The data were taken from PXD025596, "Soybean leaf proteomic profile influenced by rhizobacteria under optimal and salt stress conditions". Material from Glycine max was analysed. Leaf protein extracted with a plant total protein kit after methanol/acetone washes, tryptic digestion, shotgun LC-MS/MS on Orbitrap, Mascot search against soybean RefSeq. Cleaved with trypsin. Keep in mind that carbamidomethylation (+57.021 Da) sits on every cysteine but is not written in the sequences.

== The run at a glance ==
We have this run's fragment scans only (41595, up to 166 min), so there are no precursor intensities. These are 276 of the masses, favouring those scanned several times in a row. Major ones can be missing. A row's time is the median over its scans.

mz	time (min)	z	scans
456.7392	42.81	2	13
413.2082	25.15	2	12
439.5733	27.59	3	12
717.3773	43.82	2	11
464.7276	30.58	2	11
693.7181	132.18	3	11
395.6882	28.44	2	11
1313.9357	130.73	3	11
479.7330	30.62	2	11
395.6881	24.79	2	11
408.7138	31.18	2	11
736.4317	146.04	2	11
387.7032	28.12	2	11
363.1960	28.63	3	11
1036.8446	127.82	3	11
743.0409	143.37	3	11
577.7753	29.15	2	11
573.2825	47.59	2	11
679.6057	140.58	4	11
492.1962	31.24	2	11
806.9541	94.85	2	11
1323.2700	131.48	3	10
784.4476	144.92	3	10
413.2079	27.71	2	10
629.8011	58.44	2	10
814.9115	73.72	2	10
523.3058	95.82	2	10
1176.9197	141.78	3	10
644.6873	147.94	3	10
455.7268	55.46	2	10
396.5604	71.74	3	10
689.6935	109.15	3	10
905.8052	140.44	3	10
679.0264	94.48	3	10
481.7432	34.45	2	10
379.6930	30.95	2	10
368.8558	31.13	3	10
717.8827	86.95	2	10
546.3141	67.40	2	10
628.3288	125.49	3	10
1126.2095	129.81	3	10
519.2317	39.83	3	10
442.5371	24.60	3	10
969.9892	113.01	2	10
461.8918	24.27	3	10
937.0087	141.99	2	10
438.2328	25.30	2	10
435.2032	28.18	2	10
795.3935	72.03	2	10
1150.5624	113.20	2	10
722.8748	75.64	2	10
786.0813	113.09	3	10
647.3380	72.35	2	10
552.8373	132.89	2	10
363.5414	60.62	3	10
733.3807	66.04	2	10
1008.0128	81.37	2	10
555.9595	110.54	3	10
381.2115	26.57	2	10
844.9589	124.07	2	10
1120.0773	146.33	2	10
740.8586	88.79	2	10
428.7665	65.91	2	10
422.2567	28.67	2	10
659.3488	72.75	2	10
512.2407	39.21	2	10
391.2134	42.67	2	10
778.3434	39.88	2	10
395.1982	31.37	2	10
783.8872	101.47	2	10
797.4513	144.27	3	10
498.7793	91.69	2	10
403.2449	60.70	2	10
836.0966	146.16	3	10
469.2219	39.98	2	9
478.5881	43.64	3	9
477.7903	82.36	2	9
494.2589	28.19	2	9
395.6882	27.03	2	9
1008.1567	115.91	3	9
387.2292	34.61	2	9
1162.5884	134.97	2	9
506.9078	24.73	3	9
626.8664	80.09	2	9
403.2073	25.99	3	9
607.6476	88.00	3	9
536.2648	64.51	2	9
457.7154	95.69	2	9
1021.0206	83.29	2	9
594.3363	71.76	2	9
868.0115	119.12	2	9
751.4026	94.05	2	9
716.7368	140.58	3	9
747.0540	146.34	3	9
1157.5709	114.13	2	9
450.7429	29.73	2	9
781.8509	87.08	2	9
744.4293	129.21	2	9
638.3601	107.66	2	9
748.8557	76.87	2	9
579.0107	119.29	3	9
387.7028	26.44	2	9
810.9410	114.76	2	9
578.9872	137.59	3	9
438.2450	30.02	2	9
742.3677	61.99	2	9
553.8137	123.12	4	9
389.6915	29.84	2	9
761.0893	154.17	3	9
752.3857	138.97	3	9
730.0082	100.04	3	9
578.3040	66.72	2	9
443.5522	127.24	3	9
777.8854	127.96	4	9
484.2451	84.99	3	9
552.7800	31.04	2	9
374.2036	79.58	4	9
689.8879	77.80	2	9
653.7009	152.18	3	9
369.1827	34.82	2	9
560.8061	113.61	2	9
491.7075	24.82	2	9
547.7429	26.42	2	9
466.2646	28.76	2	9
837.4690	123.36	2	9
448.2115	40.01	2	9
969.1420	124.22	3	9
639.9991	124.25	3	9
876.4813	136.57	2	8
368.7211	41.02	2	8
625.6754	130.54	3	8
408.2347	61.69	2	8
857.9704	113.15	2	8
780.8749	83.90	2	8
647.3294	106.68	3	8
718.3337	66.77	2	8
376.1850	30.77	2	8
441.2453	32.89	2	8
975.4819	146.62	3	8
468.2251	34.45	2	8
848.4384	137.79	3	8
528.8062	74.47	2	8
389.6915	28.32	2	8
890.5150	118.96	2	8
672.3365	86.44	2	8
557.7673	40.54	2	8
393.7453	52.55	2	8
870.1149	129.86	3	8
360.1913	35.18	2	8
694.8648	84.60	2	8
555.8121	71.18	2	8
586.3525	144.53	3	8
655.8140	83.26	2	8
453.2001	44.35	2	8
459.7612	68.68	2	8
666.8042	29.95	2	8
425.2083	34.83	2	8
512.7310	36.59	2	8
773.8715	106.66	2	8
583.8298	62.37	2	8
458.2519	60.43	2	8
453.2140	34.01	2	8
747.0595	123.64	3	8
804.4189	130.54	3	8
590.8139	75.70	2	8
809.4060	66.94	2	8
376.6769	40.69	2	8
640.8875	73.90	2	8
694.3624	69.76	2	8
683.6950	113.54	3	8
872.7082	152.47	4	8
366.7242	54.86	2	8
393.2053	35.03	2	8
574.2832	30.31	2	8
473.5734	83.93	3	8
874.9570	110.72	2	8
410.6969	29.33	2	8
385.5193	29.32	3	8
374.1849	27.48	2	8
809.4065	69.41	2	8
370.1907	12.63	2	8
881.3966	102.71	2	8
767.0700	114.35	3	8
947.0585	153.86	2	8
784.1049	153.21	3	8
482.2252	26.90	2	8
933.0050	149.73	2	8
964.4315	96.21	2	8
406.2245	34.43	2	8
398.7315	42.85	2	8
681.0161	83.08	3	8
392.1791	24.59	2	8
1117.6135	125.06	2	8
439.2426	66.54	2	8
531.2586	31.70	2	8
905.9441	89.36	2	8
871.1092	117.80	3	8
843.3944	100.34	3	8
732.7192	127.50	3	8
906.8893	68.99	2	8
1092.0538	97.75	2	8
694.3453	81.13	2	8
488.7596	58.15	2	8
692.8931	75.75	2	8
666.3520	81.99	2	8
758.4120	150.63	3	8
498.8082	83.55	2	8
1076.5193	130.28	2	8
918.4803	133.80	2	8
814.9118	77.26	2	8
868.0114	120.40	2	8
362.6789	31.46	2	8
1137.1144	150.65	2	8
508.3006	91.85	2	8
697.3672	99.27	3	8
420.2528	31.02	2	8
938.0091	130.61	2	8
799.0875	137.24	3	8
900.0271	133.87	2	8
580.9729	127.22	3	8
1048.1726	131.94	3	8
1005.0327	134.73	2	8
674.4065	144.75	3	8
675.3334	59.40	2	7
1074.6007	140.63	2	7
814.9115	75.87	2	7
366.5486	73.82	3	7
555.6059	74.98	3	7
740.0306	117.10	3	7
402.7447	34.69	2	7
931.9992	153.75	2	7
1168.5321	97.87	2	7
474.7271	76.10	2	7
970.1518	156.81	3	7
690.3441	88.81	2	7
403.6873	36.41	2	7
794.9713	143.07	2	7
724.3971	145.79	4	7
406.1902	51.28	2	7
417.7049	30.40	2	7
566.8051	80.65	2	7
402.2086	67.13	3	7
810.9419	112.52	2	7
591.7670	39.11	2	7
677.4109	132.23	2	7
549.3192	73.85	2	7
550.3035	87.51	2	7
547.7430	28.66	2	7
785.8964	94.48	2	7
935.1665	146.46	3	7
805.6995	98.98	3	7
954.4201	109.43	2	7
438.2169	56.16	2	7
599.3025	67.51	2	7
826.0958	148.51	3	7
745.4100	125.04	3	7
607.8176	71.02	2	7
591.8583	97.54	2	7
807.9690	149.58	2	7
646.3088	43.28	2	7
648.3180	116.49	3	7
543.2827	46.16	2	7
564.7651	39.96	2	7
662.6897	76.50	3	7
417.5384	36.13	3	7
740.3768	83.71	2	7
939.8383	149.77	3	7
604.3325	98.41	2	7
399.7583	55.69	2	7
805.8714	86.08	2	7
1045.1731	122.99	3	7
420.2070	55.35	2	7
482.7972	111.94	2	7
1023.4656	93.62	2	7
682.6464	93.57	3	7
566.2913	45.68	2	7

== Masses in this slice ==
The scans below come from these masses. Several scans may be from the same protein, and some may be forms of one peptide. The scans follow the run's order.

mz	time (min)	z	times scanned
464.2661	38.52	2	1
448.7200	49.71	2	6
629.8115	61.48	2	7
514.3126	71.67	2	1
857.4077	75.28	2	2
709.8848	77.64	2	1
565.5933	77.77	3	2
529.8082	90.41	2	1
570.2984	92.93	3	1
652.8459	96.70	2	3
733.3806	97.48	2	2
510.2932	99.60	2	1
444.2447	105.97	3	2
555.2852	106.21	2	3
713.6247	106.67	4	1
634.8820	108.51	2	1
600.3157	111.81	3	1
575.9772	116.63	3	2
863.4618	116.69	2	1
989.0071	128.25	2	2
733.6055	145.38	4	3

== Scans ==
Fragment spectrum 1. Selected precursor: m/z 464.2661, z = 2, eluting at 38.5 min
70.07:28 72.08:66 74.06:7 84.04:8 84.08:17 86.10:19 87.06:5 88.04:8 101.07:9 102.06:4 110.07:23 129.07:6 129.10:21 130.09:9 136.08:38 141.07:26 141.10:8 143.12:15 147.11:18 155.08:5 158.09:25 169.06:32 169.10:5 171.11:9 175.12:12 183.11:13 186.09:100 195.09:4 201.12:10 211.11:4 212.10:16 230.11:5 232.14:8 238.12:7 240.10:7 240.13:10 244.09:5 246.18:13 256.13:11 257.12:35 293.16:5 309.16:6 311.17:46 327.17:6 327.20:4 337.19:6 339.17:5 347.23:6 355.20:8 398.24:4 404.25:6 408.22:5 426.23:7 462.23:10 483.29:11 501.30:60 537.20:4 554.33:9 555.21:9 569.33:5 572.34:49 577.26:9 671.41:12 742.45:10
Likeliest peptide: ANAVAPGTVK (99%)
Source protein: Uncharacterized protein (LOC100306108, C6SY07)
Peaks accounted for: y1 +K (147.11) | y2 +V (246.18) | y3 +T (347.23) | y4 +G (404.25) | y5 +P (501.30) | y6 +A (572.34) | y7 +V (671.41) | y8 +A (742.45) | b2 +AN (186.09) | b3 +A (257.12) | y1-H2O (129.10) | y1-NH3 (130.09) | y5-H2O (483.29) | y6-H2O (554.33) | y7-H2O(2+) (327.20) | b2-NH3 (169.06) | b3-NH3 (240.10) | b4-NH3 (339.17) | a2 (158.09) | internal-AP-CO (141.10) | internal-AV-CO (143.12) | internal-PG (155.08) | internal-AP (169.10) | internal-AV (171.11) | internal-TV-H2O (183.11) | internal-TV (201.12) | internal-PGT-H2O (238.12) | internal-PGT (256.13) | internal-APGT (327.17) | internal-PGTV (355.20) | P immonium (70.07) | V immonium (72.08) | T immonium (74.06) | K-NH3 immonium (84.08) | N immonium (87.06)

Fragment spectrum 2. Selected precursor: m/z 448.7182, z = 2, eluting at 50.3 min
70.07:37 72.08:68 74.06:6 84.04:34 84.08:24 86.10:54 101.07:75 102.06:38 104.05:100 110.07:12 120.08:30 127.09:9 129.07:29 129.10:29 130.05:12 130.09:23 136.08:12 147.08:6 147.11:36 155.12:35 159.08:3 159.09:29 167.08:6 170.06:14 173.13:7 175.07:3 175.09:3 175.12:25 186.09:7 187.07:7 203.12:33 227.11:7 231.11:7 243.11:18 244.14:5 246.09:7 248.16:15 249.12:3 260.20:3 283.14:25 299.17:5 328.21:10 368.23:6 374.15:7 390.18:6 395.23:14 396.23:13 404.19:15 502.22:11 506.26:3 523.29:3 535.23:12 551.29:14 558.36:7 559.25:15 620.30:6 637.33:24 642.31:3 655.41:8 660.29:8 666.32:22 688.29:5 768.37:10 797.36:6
Likeliest peptide: GAMNQFTK (99%)
Source protein: Uncharacterized protein (LOC100306108, C6SY07)
Peaks accounted for: y1 +K (147.11) | y2 +T (248.16) | y3 +F (395.23) | y4 +Q (523.29) | y5 +N (637.33) | y6 +M (768.37) | b2 +GA (129.07) | b4 +MN (374.15) | y1-H2O (129.10) | y1-NH3 (130.09) | y4-NH3 (506.26) | y5-NH3 (620.30) | a2 (101.07) | internal-NQF (390.18) | T immonium (74.06) | Q-NH3 immonium (84.04) | K-NH3 immonium (84.08) | M immonium (104.05) | F immonium (120.08)
Probable co-eluting peptide: SREEGEPGQIIK [z=3] - b2 (244.14) | y2 (260.20) | b4 (502.22) | y5 (558.36) | b5 (559.25) | y6 (655.41) | b6 (688.29)

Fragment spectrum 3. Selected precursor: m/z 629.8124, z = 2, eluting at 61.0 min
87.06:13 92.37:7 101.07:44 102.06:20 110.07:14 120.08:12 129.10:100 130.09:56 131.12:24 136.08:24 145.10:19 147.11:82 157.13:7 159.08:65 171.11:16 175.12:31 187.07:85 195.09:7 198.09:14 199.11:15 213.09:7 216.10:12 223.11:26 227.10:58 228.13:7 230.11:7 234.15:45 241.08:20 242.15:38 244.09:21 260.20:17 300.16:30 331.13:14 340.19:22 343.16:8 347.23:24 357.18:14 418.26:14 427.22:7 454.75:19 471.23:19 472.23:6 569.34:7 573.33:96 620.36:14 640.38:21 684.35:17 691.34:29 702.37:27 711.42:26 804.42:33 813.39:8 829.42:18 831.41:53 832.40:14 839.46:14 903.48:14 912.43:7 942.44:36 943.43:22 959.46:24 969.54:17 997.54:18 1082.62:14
Likeliest peptide: DALQEEPEISK (99%)
Source protein: SPX domain-containing protein (LOC100778938, K7MHY7)
Peaks accounted for: y1 +K (147.11) | y2 +S (234.15) | y3 +I (347.23) | y5 +PE (573.33) | y6 +E (702.37) | y7 +E (831.41) | y8 +Q (959.46) | b2 +DA (187.07) | b3 +L (300.16) | y1-H2O (129.10) | y1-NH3 (130.09) | y8-NH3 (942.44) | y8-H2O(2+) (471.23) | a2 (159.08) | internal-EP-CO (199.11) | internal-EP (227.10) | internal-LQ (242.15) | internal-PEI (340.19) | internal-PEIS (427.22) | Q immonium (101.07) | E immonium (102.06)

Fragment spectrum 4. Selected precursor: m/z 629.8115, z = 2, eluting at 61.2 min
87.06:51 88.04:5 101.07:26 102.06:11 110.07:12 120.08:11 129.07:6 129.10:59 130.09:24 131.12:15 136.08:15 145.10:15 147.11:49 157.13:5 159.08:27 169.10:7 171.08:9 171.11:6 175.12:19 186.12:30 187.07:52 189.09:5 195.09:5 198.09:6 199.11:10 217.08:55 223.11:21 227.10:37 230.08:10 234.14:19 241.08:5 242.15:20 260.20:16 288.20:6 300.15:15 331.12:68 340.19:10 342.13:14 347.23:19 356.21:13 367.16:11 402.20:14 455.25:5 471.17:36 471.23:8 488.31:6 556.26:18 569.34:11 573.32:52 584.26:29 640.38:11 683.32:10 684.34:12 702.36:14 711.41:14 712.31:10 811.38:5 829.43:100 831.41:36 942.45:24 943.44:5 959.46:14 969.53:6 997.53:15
Same precursor as scan 3 and at about the same time. Shared peaks include that scan's b3, y1, y2, y3, y5, y6, y7 and y8.
Likeliest peptide: DALQEEPEISK (99%)
Source protein: SPX domain-containing protein (LOC100778938, K7MHY7)
Peaks accounted for: y1 +K (147.11) | y2 +S (234.14) | y3 +I (347.23) | y5 +PE (573.32) | y6 +E (702.36) | y7 +E (831.41) | y8 +Q (959.46) | b2 +DA (187.07) | b3 +L (300.15) | y1-H2O (129.10) | y1-NH3 (130.09) | y6-H2O (684.34) | y8-NH3 (942.45) | y8-H2O(2+) (471.23) | a1 (88.04) | a2 (159.08) | internal-PEI (340.19) | Q immonium (101.07) | E immonium (102.06)

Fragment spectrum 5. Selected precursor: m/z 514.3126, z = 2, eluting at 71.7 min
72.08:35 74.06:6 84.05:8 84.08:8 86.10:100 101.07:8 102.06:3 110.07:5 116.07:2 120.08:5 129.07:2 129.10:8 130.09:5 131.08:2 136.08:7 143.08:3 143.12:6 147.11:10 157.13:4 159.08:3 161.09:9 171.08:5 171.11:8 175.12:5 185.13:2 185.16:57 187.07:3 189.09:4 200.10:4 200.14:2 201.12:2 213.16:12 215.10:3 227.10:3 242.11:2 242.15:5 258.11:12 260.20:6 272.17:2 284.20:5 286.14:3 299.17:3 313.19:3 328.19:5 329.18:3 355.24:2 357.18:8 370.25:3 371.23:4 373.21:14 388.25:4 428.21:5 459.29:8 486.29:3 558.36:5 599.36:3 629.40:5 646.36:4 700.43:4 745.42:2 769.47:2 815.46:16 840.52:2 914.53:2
Likeliest peptide: LVDAAVAQLK (99%)
Source protein: Uncharacterized protein (LOC100815181, A0A0R0HEI5)
Peaks accounted for: y1 +K (147.11) | y2 +L (260.20) | y3 +Q (388.25) | y4 +A (459.29) | y5 +V (558.36) | y6 +A (629.40) | y7 +A (700.43) | y8 +D (815.46) | y9 +V (914.53) | b2 +LV (213.16) | b3 +D (328.19) | y1-H2O (129.10) | y1-NH3 (130.09) | y3-H2O (370.25) | y3-NH3 (371.23) | a2 (185.16) | internal-AA (143.08) | internal-AV-CO (143.12) | internal-DA-CO (159.08) | internal-AV (171.11) | internal-DA (187.07) | internal-AQ (200.10) | internal-VD (215.10) | internal-QL (242.15) | internal-DAA (258.11) | internal-VDA (286.14) | internal-VAQ (299.17) | internal-AQL (313.19) | internal-VDAA (357.18) | V immonium (72.08) | Q-NH3 immonium (84.05) | K-NH3 immonium (84.08) | L/I immonium (86.10) | Q immonium (101.07)

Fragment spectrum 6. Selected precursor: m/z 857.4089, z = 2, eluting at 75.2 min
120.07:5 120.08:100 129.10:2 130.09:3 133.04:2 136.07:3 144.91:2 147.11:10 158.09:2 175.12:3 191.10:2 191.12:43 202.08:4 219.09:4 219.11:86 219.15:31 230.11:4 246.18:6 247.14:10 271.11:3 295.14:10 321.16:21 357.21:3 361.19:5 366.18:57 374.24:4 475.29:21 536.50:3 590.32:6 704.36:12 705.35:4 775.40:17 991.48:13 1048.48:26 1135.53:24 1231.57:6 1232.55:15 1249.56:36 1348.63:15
Likeliest peptide: AFFVNSGSEANDTQVK (99%)
Source protein: Uncharacterized protein (LOC100815181, A0A0R0HEI5)
Peaks accounted for: y1 +K (147.11) | y2 +V (246.18) | y3 +Q (374.24) | y4 +T (475.29) | y5 +D (590.32) | y6 +N (704.36) | y7 +A (775.40) | y9 +SE (991.48) | y10 +G (1048.48) | y11 +S (1135.53) | y12 +N (1249.56) | y13 +V (1348.63) | b2 +AF (219.11) | b3 +F (366.18) | y1-H2O (129.10) | y1-NH3 (130.09) | y3-NH3 (357.21) | y12-H2O (1231.57) | y12-NH3 (1232.55) | a2 (191.12) | internal-NS (202.08) | internal-FV-CO (219.15) | internal-TQ (230.11) | internal-FV (247.14) | internal-FF (295.14) | internal-FVN (361.19) | F immonium (120.08)

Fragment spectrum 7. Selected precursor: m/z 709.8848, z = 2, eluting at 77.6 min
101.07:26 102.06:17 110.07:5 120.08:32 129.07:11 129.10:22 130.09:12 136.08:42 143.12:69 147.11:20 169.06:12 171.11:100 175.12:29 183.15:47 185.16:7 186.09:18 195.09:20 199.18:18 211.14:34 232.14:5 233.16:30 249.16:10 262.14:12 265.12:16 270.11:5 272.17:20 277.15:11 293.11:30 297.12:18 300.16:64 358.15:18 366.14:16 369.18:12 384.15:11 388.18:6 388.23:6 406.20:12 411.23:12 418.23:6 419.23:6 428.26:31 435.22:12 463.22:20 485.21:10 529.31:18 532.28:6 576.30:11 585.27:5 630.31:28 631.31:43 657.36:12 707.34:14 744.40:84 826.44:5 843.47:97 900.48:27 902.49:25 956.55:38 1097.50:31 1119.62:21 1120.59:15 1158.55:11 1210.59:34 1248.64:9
Likeliest peptide: AVEYIVSQTPVGR (99%)
Source protein: Uncharacterized protein (LOC100306108, C6SY07)
Peaks accounted for: y1 +R (175.12) | y2 +G (232.14) | y4 +PV (428.26) | y5 +T (529.31) | y6 +Q (657.36) | y7 +S (744.40) | y8 +V (843.47) | y9 +I (956.55) | y10 +Y (1119.62) | y11 +E (1248.64) | b2 +AV (171.11) | b3 +E (300.16) | b4 +Y (463.22) | b5 +I (576.30) | y4-NH3 (411.23) | y8-NH3 (826.44) | a2 (143.12) | a4 (435.22) | internal-YI-CO (249.16) | internal-EY-CO (265.12) | internal-YI (277.15) | internal-EY (293.11) | internal-EYI-H2O (388.18) | internal-EYI (406.20) | Q immonium (101.07) | E immonium (102.06) | Y immonium (136.08)

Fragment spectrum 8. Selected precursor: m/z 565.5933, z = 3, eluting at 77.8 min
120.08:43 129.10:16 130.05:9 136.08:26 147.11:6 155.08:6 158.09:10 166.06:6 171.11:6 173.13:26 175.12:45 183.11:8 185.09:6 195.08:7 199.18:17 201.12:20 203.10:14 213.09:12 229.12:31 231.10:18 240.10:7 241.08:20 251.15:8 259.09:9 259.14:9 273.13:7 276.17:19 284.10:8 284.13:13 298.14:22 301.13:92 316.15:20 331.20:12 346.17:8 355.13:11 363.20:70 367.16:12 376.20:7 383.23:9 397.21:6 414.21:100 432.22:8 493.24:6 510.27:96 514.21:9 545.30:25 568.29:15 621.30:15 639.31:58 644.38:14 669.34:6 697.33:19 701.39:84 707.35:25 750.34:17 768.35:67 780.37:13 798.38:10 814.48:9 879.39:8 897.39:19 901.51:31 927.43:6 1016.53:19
Likeliest peptide: YHLPGETEEEFSTR (99%)
Source protein: Uncharacterized protein (LOC100815181, A0A0R0HEI5)
Peaks accounted for: y1 +R (175.12) | y2 +T (276.17) | y3 +S (363.20) | y4 +F (510.27) | y5 +E (639.31) | y6 +E (768.35) | y7 +E (897.39) | b2 +YH (301.13) | b3 +L (414.21) | b5 +PG (568.29) | b6 +E (697.33) | b7 +T (798.38) | b8 +E (927.43) | y1-NH3 (158.09) | y2-NH3 (259.14) | y3-NH3 (346.17) | y4-NH3 (493.24) | y5-H2O (621.30) | y6-H2O (750.34) | y7-H2O (879.39) | b7-H2O (780.37) | a2 (273.13) | a6 (669.34) | internal-PG (155.08) | internal-ET-CO (203.10) | internal-ET-H2O (213.09) | internal-ET (231.10) | internal-HL (251.15) | internal-LPGE (397.21) | internal-PGETE (514.21) | F immonium (120.08) | Y immonium (136.08)
Probable co-eluting peptide: IDSIGVLQER [z=2] - b2 (229.12) | b3 (316.15) | y3 (432.22) | y4 (545.30) | y5 (644.38) | y6 (701.39) | y7 (814.48) | y8 (901.51) | y9 (1016.53)

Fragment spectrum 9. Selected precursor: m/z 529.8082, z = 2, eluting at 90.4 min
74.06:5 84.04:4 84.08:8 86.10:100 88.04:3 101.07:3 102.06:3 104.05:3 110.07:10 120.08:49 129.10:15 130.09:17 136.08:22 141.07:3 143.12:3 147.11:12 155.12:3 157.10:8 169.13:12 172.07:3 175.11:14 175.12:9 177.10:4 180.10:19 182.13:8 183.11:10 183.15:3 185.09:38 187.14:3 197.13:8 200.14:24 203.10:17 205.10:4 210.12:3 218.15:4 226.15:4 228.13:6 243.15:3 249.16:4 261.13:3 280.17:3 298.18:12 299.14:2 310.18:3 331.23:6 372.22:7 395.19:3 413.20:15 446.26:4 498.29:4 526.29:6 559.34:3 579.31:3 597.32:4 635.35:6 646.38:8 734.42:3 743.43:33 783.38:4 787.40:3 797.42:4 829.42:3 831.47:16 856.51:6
Likeliest peptide: TTLPSLDLAK (99%)
Source protein: Uncharacterized protein (LOC100815181, A0A0R0HEI5)
Peaks accounted for: y1 +K (147.11) | y2 +A (218.15) | y3 +L (331.23) | y4 +D (446.26) | y5 +L (559.34) | y6 +S (646.38) | y7 +P (743.43) | y7(2+) (372.22) | y8 +L (856.51) | b2 +TT (203.10) | y1-H2O (129.10) | y1-NH3 (130.09) | y2-H2O (200.14) | b2-H2O (185.09) | b3-H2O (298.18) | a1 (74.06) | a2 (175.11) | internal-PSLD (413.20) | internal-PSLDL (526.29) | internal-PSLDLA (597.32) | K-NH3 immonium (84.08) | L/I immonium (86.10) | D immonium (88.04)

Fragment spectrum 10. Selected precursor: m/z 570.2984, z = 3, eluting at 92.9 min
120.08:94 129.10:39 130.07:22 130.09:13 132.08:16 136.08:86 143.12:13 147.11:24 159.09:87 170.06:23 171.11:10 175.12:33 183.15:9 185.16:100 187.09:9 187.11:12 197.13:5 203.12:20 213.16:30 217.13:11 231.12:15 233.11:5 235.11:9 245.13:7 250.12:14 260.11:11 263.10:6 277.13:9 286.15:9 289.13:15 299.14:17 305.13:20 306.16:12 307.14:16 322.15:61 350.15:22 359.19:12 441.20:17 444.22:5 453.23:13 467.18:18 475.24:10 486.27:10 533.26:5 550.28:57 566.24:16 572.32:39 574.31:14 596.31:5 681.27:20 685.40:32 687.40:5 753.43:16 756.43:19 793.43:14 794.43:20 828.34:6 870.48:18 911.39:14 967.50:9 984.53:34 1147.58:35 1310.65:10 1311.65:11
Likeliest peptide: LVWYYNNALGRPDK (99%)
Source protein: Uncharacterized protein (LOC100815181, A0A0R0HEI5)
Peaks accounted for: y1 +K (147.11) | y3 +PD (359.19) | y5 +GR (572.32) | y6 +L (685.40) | y7 +A (756.43) | y8 +N (870.48) | y9 +N (984.53) | y10 +Y (1147.58) | y10(2+) (574.31) | y11 +Y (1310.65) | b2 +LV (213.16) | y1-H2O (129.10) | y1-NH3 (130.09) | y9-NH3 (967.50) | a2 (185.16) | internal-LG-CO (143.12) | internal-LG (171.11) | internal-VW (286.15) | internal-WY-CO (322.15) | internal-WY (350.15) | Y immonium (136.08) | W immonium (159.09) | y11+i (1311.65)

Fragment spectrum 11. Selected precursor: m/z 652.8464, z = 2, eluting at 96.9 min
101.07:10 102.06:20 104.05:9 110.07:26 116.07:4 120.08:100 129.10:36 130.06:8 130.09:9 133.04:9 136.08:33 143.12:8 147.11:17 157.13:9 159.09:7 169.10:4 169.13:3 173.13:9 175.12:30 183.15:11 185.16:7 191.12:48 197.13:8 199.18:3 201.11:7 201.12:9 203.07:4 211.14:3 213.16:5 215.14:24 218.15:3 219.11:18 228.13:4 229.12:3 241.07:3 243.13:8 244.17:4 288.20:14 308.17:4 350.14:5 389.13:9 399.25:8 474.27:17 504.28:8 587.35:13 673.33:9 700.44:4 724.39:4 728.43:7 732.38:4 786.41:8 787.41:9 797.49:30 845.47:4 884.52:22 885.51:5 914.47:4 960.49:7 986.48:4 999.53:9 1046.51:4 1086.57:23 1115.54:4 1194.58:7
Likeliest peptide: AFSDSPIIGEIR (99%)
Source protein: Uncharacterized protein (LOC100815181, A0A0R0HEI5)
Peaks accounted for: y1 +R (175.12) | y2 +I (288.20) | y4 +GE (474.27) | y5 +I (587.35) | y6 +I (700.44) | y7 +P (797.49) | y7(2+) (399.25) | y8 +S (884.52) | y10 +SD (1086.57) | b2 +AF (219.11) | a2 (191.12) | internal-PI-CO (183.15) | internal-SD (203.07) | internal-PI (211.14) | internal-EI-CO (215.14) | internal-EI (243.13) | E immonium (102.06) | F immonium (120.08)

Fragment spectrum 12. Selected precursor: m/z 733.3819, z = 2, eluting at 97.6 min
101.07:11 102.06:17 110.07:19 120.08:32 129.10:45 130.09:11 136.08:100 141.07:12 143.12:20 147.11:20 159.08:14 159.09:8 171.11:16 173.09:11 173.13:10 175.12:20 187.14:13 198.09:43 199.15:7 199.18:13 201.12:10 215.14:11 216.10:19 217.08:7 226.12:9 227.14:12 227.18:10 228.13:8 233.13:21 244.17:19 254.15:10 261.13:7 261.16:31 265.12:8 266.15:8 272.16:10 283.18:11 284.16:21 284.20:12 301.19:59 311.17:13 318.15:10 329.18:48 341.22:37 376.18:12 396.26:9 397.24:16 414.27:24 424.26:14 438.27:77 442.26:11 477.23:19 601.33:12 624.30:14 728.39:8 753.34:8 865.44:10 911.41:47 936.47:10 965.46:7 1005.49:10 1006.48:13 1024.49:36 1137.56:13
Likeliest peptide: GTGLILGTEFTDNK (99%)
Source protein: Uncharacterized protein (LOC100815181, A0A0R0HEI5)
Peaks accounted for: y1 +K (147.11) | y2 +N (261.16) | y3 +D (376.18) | y4 +T (477.23) | y5 +F (624.30) | y6 +E (753.34) | y8 +GT (911.41) | y9 +L (1024.49) | b2 +GT (159.08) | b3 +G (216.10) | b4 +L (329.18) | b5 +I (442.26) | y1-H2O (129.10) | y1-NH3 (130.09) | y9-H2O (1006.48) | b2-H2O (141.07) | b3-H2O (198.09) | b4-H2O (311.17) | b5-H2O (424.26) | a4 (301.19) | a5 (414.27) | internal-TGL-H2O (254.15) | internal-TGL (272.16) | internal-GLI (284.20) | E immonium (102.06) | F immonium (120.08)

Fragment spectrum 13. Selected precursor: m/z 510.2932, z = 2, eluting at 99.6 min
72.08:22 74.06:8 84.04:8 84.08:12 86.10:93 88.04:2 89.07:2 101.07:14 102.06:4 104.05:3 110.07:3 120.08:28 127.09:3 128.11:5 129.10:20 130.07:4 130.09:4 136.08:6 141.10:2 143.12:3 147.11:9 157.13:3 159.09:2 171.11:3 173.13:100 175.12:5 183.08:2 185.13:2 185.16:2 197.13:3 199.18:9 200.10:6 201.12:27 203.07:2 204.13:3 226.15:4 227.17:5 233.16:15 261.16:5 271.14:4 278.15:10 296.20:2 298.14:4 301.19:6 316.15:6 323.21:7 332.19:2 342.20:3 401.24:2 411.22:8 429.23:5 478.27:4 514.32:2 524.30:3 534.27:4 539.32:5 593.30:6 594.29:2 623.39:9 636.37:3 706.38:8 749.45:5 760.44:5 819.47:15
Likeliest peptide: TVLLDSIMK (99%)
Source protein: Uncharacterized protein (LOC100306108, C6SY07)
Peaks accounted for: y1 +K (147.11) | y2 +M (278.15) | y4 +SI (478.27) | y5 +D (593.30) | y6 +L (706.38) | y7 +L (819.47) | b2 +TV (201.12) | y1-H2O (129.10) | y1-NH3 (130.09) | b3-H2O (296.20) | b5-H2O (524.30) | a1 (74.06) | a2 (173.13) | internal-LL-CO (199.18) | internal-DS (203.07) | internal-LL (227.17) | internal-LDS-H2O (298.14) | internal-LDS (316.15) | internal-LLD (342.20) | internal-LLDS (429.23) | V immonium (72.08) | K-NH3 immonium (84.08) | L/I immonium (86.10) | D immonium (88.04) | M immonium (104.05)

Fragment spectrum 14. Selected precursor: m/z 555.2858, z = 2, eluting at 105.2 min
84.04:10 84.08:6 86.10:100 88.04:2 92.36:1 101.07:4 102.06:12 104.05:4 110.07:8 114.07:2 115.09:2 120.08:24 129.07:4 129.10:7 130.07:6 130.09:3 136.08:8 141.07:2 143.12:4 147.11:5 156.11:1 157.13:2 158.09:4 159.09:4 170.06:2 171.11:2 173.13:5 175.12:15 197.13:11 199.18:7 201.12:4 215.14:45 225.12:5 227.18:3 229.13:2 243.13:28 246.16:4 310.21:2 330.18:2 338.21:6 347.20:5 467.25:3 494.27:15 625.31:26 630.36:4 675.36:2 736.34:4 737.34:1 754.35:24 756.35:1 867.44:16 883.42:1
Likeliest peptide: ELLEMFTAR (99%)
Source protein: Uncharacterized protein (LOC100815181, A0A0R0HEI5)
Peaks accounted for: y1 +R (175.12) | y2 +A (246.16) | y3 +T (347.20) | y4 +F (494.27) | y5 +M (625.31) | y6 +E (754.35) | y7 +L (867.44) | b2 +EL (243.13) | y1-NH3 (158.09) | y2-NH3 (229.13) | y3-NH3 (330.18) | y6-H2O (736.34) | b2-H2O (225.12) | b3-H2O (338.21) | b4-H2O (467.25) | a1 (102.06) | a2 (215.14) | internal-LL-CO (199.18) | internal-LL (227.18) | E-H2O immonium (84.04) | L/I immonium (86.10) | M immonium (104.05) | F immonium (120.08)

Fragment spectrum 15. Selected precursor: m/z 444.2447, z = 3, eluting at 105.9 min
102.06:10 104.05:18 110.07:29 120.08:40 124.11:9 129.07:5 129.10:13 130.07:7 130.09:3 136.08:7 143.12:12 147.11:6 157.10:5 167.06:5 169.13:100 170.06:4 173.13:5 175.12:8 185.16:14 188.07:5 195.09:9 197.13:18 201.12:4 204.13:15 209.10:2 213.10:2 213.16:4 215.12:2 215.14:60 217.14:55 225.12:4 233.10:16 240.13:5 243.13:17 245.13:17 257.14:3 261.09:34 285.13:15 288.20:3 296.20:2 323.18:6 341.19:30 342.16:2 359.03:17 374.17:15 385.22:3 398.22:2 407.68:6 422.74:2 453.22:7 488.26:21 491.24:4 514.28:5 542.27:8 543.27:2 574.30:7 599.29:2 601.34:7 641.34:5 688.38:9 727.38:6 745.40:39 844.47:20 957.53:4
Likeliest peptide: LMEIVGSIFHGK (99%)
Source protein: a variant or close relative of Uncharacterized protein (LOC100306108, C6SY07)
Peaks accounted for: y1 +K (147.11) | y2 +G (204.13) | y3 +H (341.19) | y4 +F (488.26) | y5 +I (601.34) | y6 +S (688.38) | y7 +G (745.40) | y8 +V (844.47) | y8(2+) (422.74) | b2 +LM (245.13) | b3 +E (374.17) | y1-H2O (129.10) | y1-NH3 (130.09) | y3-H2O (323.18) | y7-H2O (727.38) | a2 (217.14) | internal-VG (157.10) | internal-SI-CO (173.13) | internal-IV-CO (185.16) | internal-HG (195.09) | internal-SI (201.12) | internal-IV (213.16) | internal-EI-CO (215.14) | internal-EI-H2O (225.12) | internal-ME-CO (233.10) | internal-EI (243.13) | internal-FH-CO (257.14) | internal-ME (261.09) | internal-FH (285.13) | internal-FHG (342.16) | internal-IFH (398.22) | E immonium (102.06) | M immonium (104.05) | H immonium (110.07) | F immonium (120.08)

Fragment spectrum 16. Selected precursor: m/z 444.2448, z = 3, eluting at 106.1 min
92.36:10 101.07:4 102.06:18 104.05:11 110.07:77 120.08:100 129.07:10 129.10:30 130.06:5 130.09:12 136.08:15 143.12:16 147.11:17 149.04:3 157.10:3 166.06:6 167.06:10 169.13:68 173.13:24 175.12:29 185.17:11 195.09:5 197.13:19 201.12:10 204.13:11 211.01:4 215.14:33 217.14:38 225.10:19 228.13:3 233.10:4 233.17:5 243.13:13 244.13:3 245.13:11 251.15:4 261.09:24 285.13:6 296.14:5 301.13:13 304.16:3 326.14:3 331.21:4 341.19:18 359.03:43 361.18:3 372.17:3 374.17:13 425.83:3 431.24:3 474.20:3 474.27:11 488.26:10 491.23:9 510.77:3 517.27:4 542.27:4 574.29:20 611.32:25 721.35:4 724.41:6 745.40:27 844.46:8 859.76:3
The same precursor as scan 15 and at about the same time. Shared peaks include scan 15's b2, b3, y1, y2, y3, y4, y7 and y8.
Likeliest peptide: LMEIVGSIFHGK (99%)
Source protein: a variant or close relative of Uncharacterized protein (LOC100306108, C6SY07)
Peaks accounted for: y1 +K (147.11) | y2 +G (204.13) | y3 +H (341.19) | y4 +F (488.26) | y7 +GSI (745.40) | y8 +V (844.46) | b2 +LM (245.13) | b3 +E (374.17) | y1-H2O (129.10) | y1-NH3 (130.09) | a2 (217.14) | internal-VGS (244.13) | E immonium (102.06) | M immonium (104.05) | H immonium (110.07) | F immonium (120.08)

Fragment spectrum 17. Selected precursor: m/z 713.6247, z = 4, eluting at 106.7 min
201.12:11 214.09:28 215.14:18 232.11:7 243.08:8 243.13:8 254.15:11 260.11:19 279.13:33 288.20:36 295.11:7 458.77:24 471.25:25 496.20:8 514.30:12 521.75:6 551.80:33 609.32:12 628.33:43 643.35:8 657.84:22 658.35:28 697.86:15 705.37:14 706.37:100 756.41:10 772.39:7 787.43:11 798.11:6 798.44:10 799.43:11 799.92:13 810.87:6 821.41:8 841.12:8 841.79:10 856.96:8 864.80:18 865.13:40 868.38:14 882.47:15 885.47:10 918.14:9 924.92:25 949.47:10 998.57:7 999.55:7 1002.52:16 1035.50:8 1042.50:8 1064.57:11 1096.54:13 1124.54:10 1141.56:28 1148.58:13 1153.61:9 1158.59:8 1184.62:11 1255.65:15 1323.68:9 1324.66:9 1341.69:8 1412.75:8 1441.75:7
Likeliest peptide: VCAELRPTVDISVPPDADFVRPELR (95%)
Source protein: Ketol-acid reductoisomerase (LOC100799921, I1LUL9)
Peaks accounted for: y2 +LR (288.20) | y4 +PE (514.30) | y7(2+) +FVR (458.77) | y9(2+) +AD (551.80) | y10(2+) +D (609.32) | y11(2+) +P (657.84) | y12(2+) +P (706.37) | y12(3+) (471.25) | y14(2+) +SV (799.43) | y21(3+) (798.11) | y22(3+) +E (841.12) | y23(3+) +A (864.80) | y24(3+) +C (918.14) | b2 +VC (260.11) | b10 (1141.56) | b12 +IS (1341.69) | y12-NH3(2+) (697.86) | b10-NH3 (1124.54) | b12-H2O (1323.68) | b12-NH3 (1324.66) | a2 (232.11) | internal-TV (201.12) | internal-EL-CO (215.14) | internal-EL (243.13) | internal-PPDAD (496.20) | y11(2+)+i (658.35) | y14(2+)+i (799.92) | y23(3+)+i (865.13)

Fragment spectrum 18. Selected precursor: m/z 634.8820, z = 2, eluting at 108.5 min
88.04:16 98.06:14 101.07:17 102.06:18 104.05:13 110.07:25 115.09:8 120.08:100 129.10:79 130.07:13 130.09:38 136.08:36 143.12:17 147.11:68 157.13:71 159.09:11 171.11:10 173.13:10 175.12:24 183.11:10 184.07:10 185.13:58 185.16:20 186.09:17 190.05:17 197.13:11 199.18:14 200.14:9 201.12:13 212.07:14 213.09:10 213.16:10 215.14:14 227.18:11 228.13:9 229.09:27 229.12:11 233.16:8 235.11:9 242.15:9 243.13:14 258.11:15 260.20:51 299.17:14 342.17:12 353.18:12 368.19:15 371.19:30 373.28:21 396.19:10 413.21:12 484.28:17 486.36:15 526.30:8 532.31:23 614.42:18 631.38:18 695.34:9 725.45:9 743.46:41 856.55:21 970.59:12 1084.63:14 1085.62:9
Likeliest peptide: LANNLEQLILK (99%)
Source protein: Uncharacterized protein (LOC100815181, A0A0R0HEI5)
Peaks accounted for: y1 +K (147.11) | y2 +L (260.20) | y3 +I (373.28) | y4 +L (486.36) | y5 +Q (614.42) | y6 +E (743.46) | y7 +L (856.55) | y8 +N (970.59) | y9 +N (1084.63) | b2 +LA (185.13) | b3 +N (299.17) | b4 +N (413.21) | b5 +L (526.30) | y1-H2O (129.10) | y1-NH3 (130.09) | y6-H2O (725.45) | b4-NH3 (396.19) | a2 (157.13) | internal-NNL (342.17) | internal-LEQ-H2O (353.18) | internal-LEQ (371.19) | internal-LEQL (484.28) | Q immonium (101.07) | E immonium (102.06)

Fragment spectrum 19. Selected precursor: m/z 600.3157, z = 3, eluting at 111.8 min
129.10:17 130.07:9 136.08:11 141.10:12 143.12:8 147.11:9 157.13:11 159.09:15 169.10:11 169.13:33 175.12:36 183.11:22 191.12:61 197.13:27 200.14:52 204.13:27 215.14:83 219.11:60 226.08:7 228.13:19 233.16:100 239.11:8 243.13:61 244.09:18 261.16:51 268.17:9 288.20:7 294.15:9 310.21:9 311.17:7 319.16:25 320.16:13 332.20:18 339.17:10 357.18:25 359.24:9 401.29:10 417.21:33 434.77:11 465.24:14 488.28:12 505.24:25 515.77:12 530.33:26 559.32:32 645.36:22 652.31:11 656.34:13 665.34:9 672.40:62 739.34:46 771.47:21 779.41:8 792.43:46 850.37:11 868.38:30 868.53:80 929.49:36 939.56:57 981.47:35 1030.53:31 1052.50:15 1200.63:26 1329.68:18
Likeliest peptide: LEEINVALQPTWETR (90%)
Source protein: Uncharacterized protein (LOC100811049, K7K7W6)
Peaks accounted for: y1 +R (175.12) | y8 (1030.53) | y8(2+) (515.77) | y10 +VA (1200.63) | b2 +LE (243.13) | a2 (215.14) | W immonium (159.09)
Probable co-eluting peptide: FALESFWDGK [z=2] - y1 (147.11) | y2 (204.13) | b2 (219.11) | y3 (319.16) | b3 (332.20) | y4 (505.24) | y5 (652.31) | y6 (739.34) | y7 (868.38) | y8 (981.47)

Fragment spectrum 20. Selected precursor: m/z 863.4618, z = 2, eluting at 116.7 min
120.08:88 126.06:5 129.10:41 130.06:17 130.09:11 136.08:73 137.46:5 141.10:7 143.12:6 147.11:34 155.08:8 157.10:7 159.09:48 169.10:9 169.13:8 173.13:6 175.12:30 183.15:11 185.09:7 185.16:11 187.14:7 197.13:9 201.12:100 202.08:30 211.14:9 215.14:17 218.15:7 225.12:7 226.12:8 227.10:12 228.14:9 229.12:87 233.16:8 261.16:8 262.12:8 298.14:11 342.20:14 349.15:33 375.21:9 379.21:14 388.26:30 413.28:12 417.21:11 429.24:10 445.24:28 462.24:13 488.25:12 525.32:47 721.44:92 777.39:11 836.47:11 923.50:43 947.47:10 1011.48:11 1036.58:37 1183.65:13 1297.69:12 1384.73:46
Likeliest peptide: DLISNFLSDPVHGAIK (98%)
Source protein: Ketol-acid reductoisomerase (LOC100799921, I1LUL9)
Peaks accounted for: y1 +K (147.11) | y4 +GAI (388.26) | y5 +H (525.32) | y7 +PV (721.44) | y8 +D (836.47) | y9 +S (923.50) | y9(2+) (462.24) | y10 +L (1036.58) | y11 +F (1183.65) | y12 +N (1297.69) | y13 +S (1384.73) | b2 +DL (229.12) | b3 +I (342.20) | b4 +S (429.24) | y1-H2O (129.10) | y1-NH3 (130.09) | a2 (201.12) | internal-PV-CO (169.13) | internal-PV (197.13) | internal-SN (202.08) | internal-FL-CO (233.16) | internal-FL (261.16) | internal-NF (262.12) | internal-SNF (349.15) | internal-HGAI (379.21) | F immonium (120.08)

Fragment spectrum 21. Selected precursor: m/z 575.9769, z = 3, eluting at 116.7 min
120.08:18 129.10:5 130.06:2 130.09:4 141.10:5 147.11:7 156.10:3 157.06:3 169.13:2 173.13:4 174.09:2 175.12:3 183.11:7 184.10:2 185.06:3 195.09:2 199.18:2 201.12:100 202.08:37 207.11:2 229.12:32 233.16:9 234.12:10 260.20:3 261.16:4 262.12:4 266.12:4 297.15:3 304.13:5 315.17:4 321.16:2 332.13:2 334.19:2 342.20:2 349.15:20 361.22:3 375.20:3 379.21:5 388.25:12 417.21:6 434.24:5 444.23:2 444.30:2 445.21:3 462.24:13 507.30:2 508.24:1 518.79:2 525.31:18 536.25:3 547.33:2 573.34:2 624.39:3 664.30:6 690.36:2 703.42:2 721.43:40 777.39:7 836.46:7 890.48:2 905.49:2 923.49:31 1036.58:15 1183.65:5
Same neutral mass as scan 20, in a different charge state and at about the same time. The peaks in common include scan 20's y1, y4, y5, y7, y8, y9, y10 and y11.
Likeliest peptide: DLISNFLSDPVHGAIK (99%)
Source protein: Ketol-acid reductoisomerase (LOC100799921, I1LUL9)
Peaks accounted for: y1 +K (147.11) | y2 +I (260.20) | y4 +GA (388.25) | y5 +H (525.31) | y6 +V (624.39) | y7 +P (721.43) | y7(2+) (361.22) | y8 +D (836.46) | y9 +S (923.49) | y10 +L (1036.58) | y10(2+) (518.79) | y11 +F (1183.65) | y13(3+) +SN (462.24) | b2 +DL (229.12) | b3 +I (342.20) | y1-H2O (129.10) | y1-NH3 (130.09) | a2 (201.12) | internal-SN-CO (174.09) | internal-HG (195.09) | internal-SN (202.08) | internal-FL-CO (233.16) | internal-NF-CO (234.12) | internal-FL (261.16) | internal-NF (262.12) | internal-HGA (266.12) | internal-ISN-H2O (297.15) | internal-ISN (315.17) | internal-PVH (334.19) | internal-SNF (349.15) | internal-NFL (375.20) | internal-HGAI (379.21) | F immonium (120.08)

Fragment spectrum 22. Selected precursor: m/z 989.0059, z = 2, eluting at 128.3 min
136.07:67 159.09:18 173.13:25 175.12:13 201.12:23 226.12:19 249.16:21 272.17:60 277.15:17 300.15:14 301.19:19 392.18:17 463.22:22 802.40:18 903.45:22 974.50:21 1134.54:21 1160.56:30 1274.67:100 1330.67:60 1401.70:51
Likeliest peptide: YLDALAGLWATSLGGSEPR (99%)
Source protein: Uncharacterized protein (LOC100815181, A0A0R0HEI5)
Peaks accounted for: y1 +R (175.12) | y2 +P (272.17) | y8 (802.40) | y9 +T (903.45) | y10 +A (974.50) | y11 +W (1160.56) | y13 +GL (1330.67) | y14 +A (1401.70) | b2 +YL (277.15) | b3 +D (392.18) | b4 +A (463.22) | a2 (249.16) | internal-SL-CO (173.13) | internal-SL (201.12) | internal-LDA (300.15) | Y immonium (136.07) | W immonium (159.09)

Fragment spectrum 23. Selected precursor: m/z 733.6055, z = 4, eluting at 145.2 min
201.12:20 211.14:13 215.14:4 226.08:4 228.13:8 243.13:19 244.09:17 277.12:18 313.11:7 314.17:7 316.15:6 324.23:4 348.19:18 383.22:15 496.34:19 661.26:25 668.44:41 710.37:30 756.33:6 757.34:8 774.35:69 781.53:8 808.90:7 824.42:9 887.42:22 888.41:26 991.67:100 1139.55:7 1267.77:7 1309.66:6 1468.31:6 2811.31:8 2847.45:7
Likeliest peptide: GHSYSEIINESVIEAVDSLNPFM[+15.9949]HAR (55%); else another sequence or form (45%)
Source protein: Ketol-acid reductoisomerase (LOC100799921, I1LUL9), if the peptide is right
Peaks accounted for: y3 +HAR (383.22) | y7 (888.41) | b6 (661.26) | b8 +II (887.42) | y6-CH4SO (710.37) | y6-NH3 (757.34) | y7-CH4SO (824.42) | y12-CH4SO (1309.66) | b7-H2O (756.33) | internal-IEA (314.17) | internal-ESV (316.15)

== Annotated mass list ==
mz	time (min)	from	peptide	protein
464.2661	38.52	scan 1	ANAVAPGTVK	Uncharacterized protein (C6SY07)
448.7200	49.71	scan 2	GAMNQFTK	Uncharacterized protein (C6SY07)
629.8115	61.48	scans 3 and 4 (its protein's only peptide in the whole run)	DALQEEPEISK	SPX domain-containing protein (K7MHY7) (rests on one peptide)
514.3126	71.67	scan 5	LVDAAVAQLK	Uncharacterized protein (A0A0R0HEI5)
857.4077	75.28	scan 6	AFFVNSGSEANDTQVK	Uncharacterized protein (A0A0R0HEI5)
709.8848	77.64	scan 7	AVEYIVSQTPVGR	Uncharacterized protein (C6SY07)
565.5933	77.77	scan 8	YHLPGETEEEFSTR	Uncharacterized protein (A0A0R0HEI5)
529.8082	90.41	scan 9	TTLPSLDLAK	Uncharacterized protein (A0A0R0HEI5)
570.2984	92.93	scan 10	LVWYYNNALGRPDK	Uncharacterized protein (A0A0R0HEI5)
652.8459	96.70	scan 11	AFSDSPIIGEIR	Uncharacterized protein (A0A0R0HEI5)
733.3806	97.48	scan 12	GTGLILGTEFTDNK	Uncharacterized protein (A0A0R0HEI5)
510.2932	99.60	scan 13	TVLLDSIMK	Uncharacterized protein (C6SY07)
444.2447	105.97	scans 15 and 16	LMEIVGSIFHGK	a variant or close relative of Uncharacterized protein (C6SY07)
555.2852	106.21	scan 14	ELLEMFTAR	Uncharacterized protein (A0A0R0HEI5)
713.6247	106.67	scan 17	VCAELRPTVDISVPPDADFVRPELR	Ketol-acid reductoisomerase (I1LUL9)
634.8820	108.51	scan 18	LANNLEQLILK	Uncharacterized protein (A0A0R0HEI5)
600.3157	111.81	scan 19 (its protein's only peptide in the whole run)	LEEINVALQPTWETR	Uncharacterized protein (K7K7W6) (rests on one peptide)
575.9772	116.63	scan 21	DLISNFLSDPVHGAIK	Ketol-acid reductoisomerase (I1LUL9)
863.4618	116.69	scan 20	DLISNFLSDPVHGAIK	Ketol-acid reductoisomerase (I1LUL9)
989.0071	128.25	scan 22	YLDALAGLWATSLGGSEPR	Uncharacterized protein (A0A0R0HEI5)
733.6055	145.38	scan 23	GHSYSEIINESVIEAVDSLNPFM[+15.9949]HAR (uncertain)	Ketol-acid reductoisomerase (I1LUL9), if the peptide is right

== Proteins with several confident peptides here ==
- Scans 1, 2, 7, 13, 15 and 16: 5 peptides of Uncharacterized protein (LOC100306108, C6SY07) or of its close relatives.
- Scans 5, 6, 8, 9, 10, 11, 12, 14, 18 and 22: 10 peptides of Uncharacterized protein (LOC100815181, A0A0R0HEI5). These scans cover residues 117-145, 157-175, 180-209, 257-281 and 432-457 of its 530 residues.
- Scans 17, 20 and 21: 2 peptides of Ketol-acid reductoisomerase (LOC100799921, I1LUL9). These scans cover residues 543-583 of its 586 residues. Scan 23 may belong here too.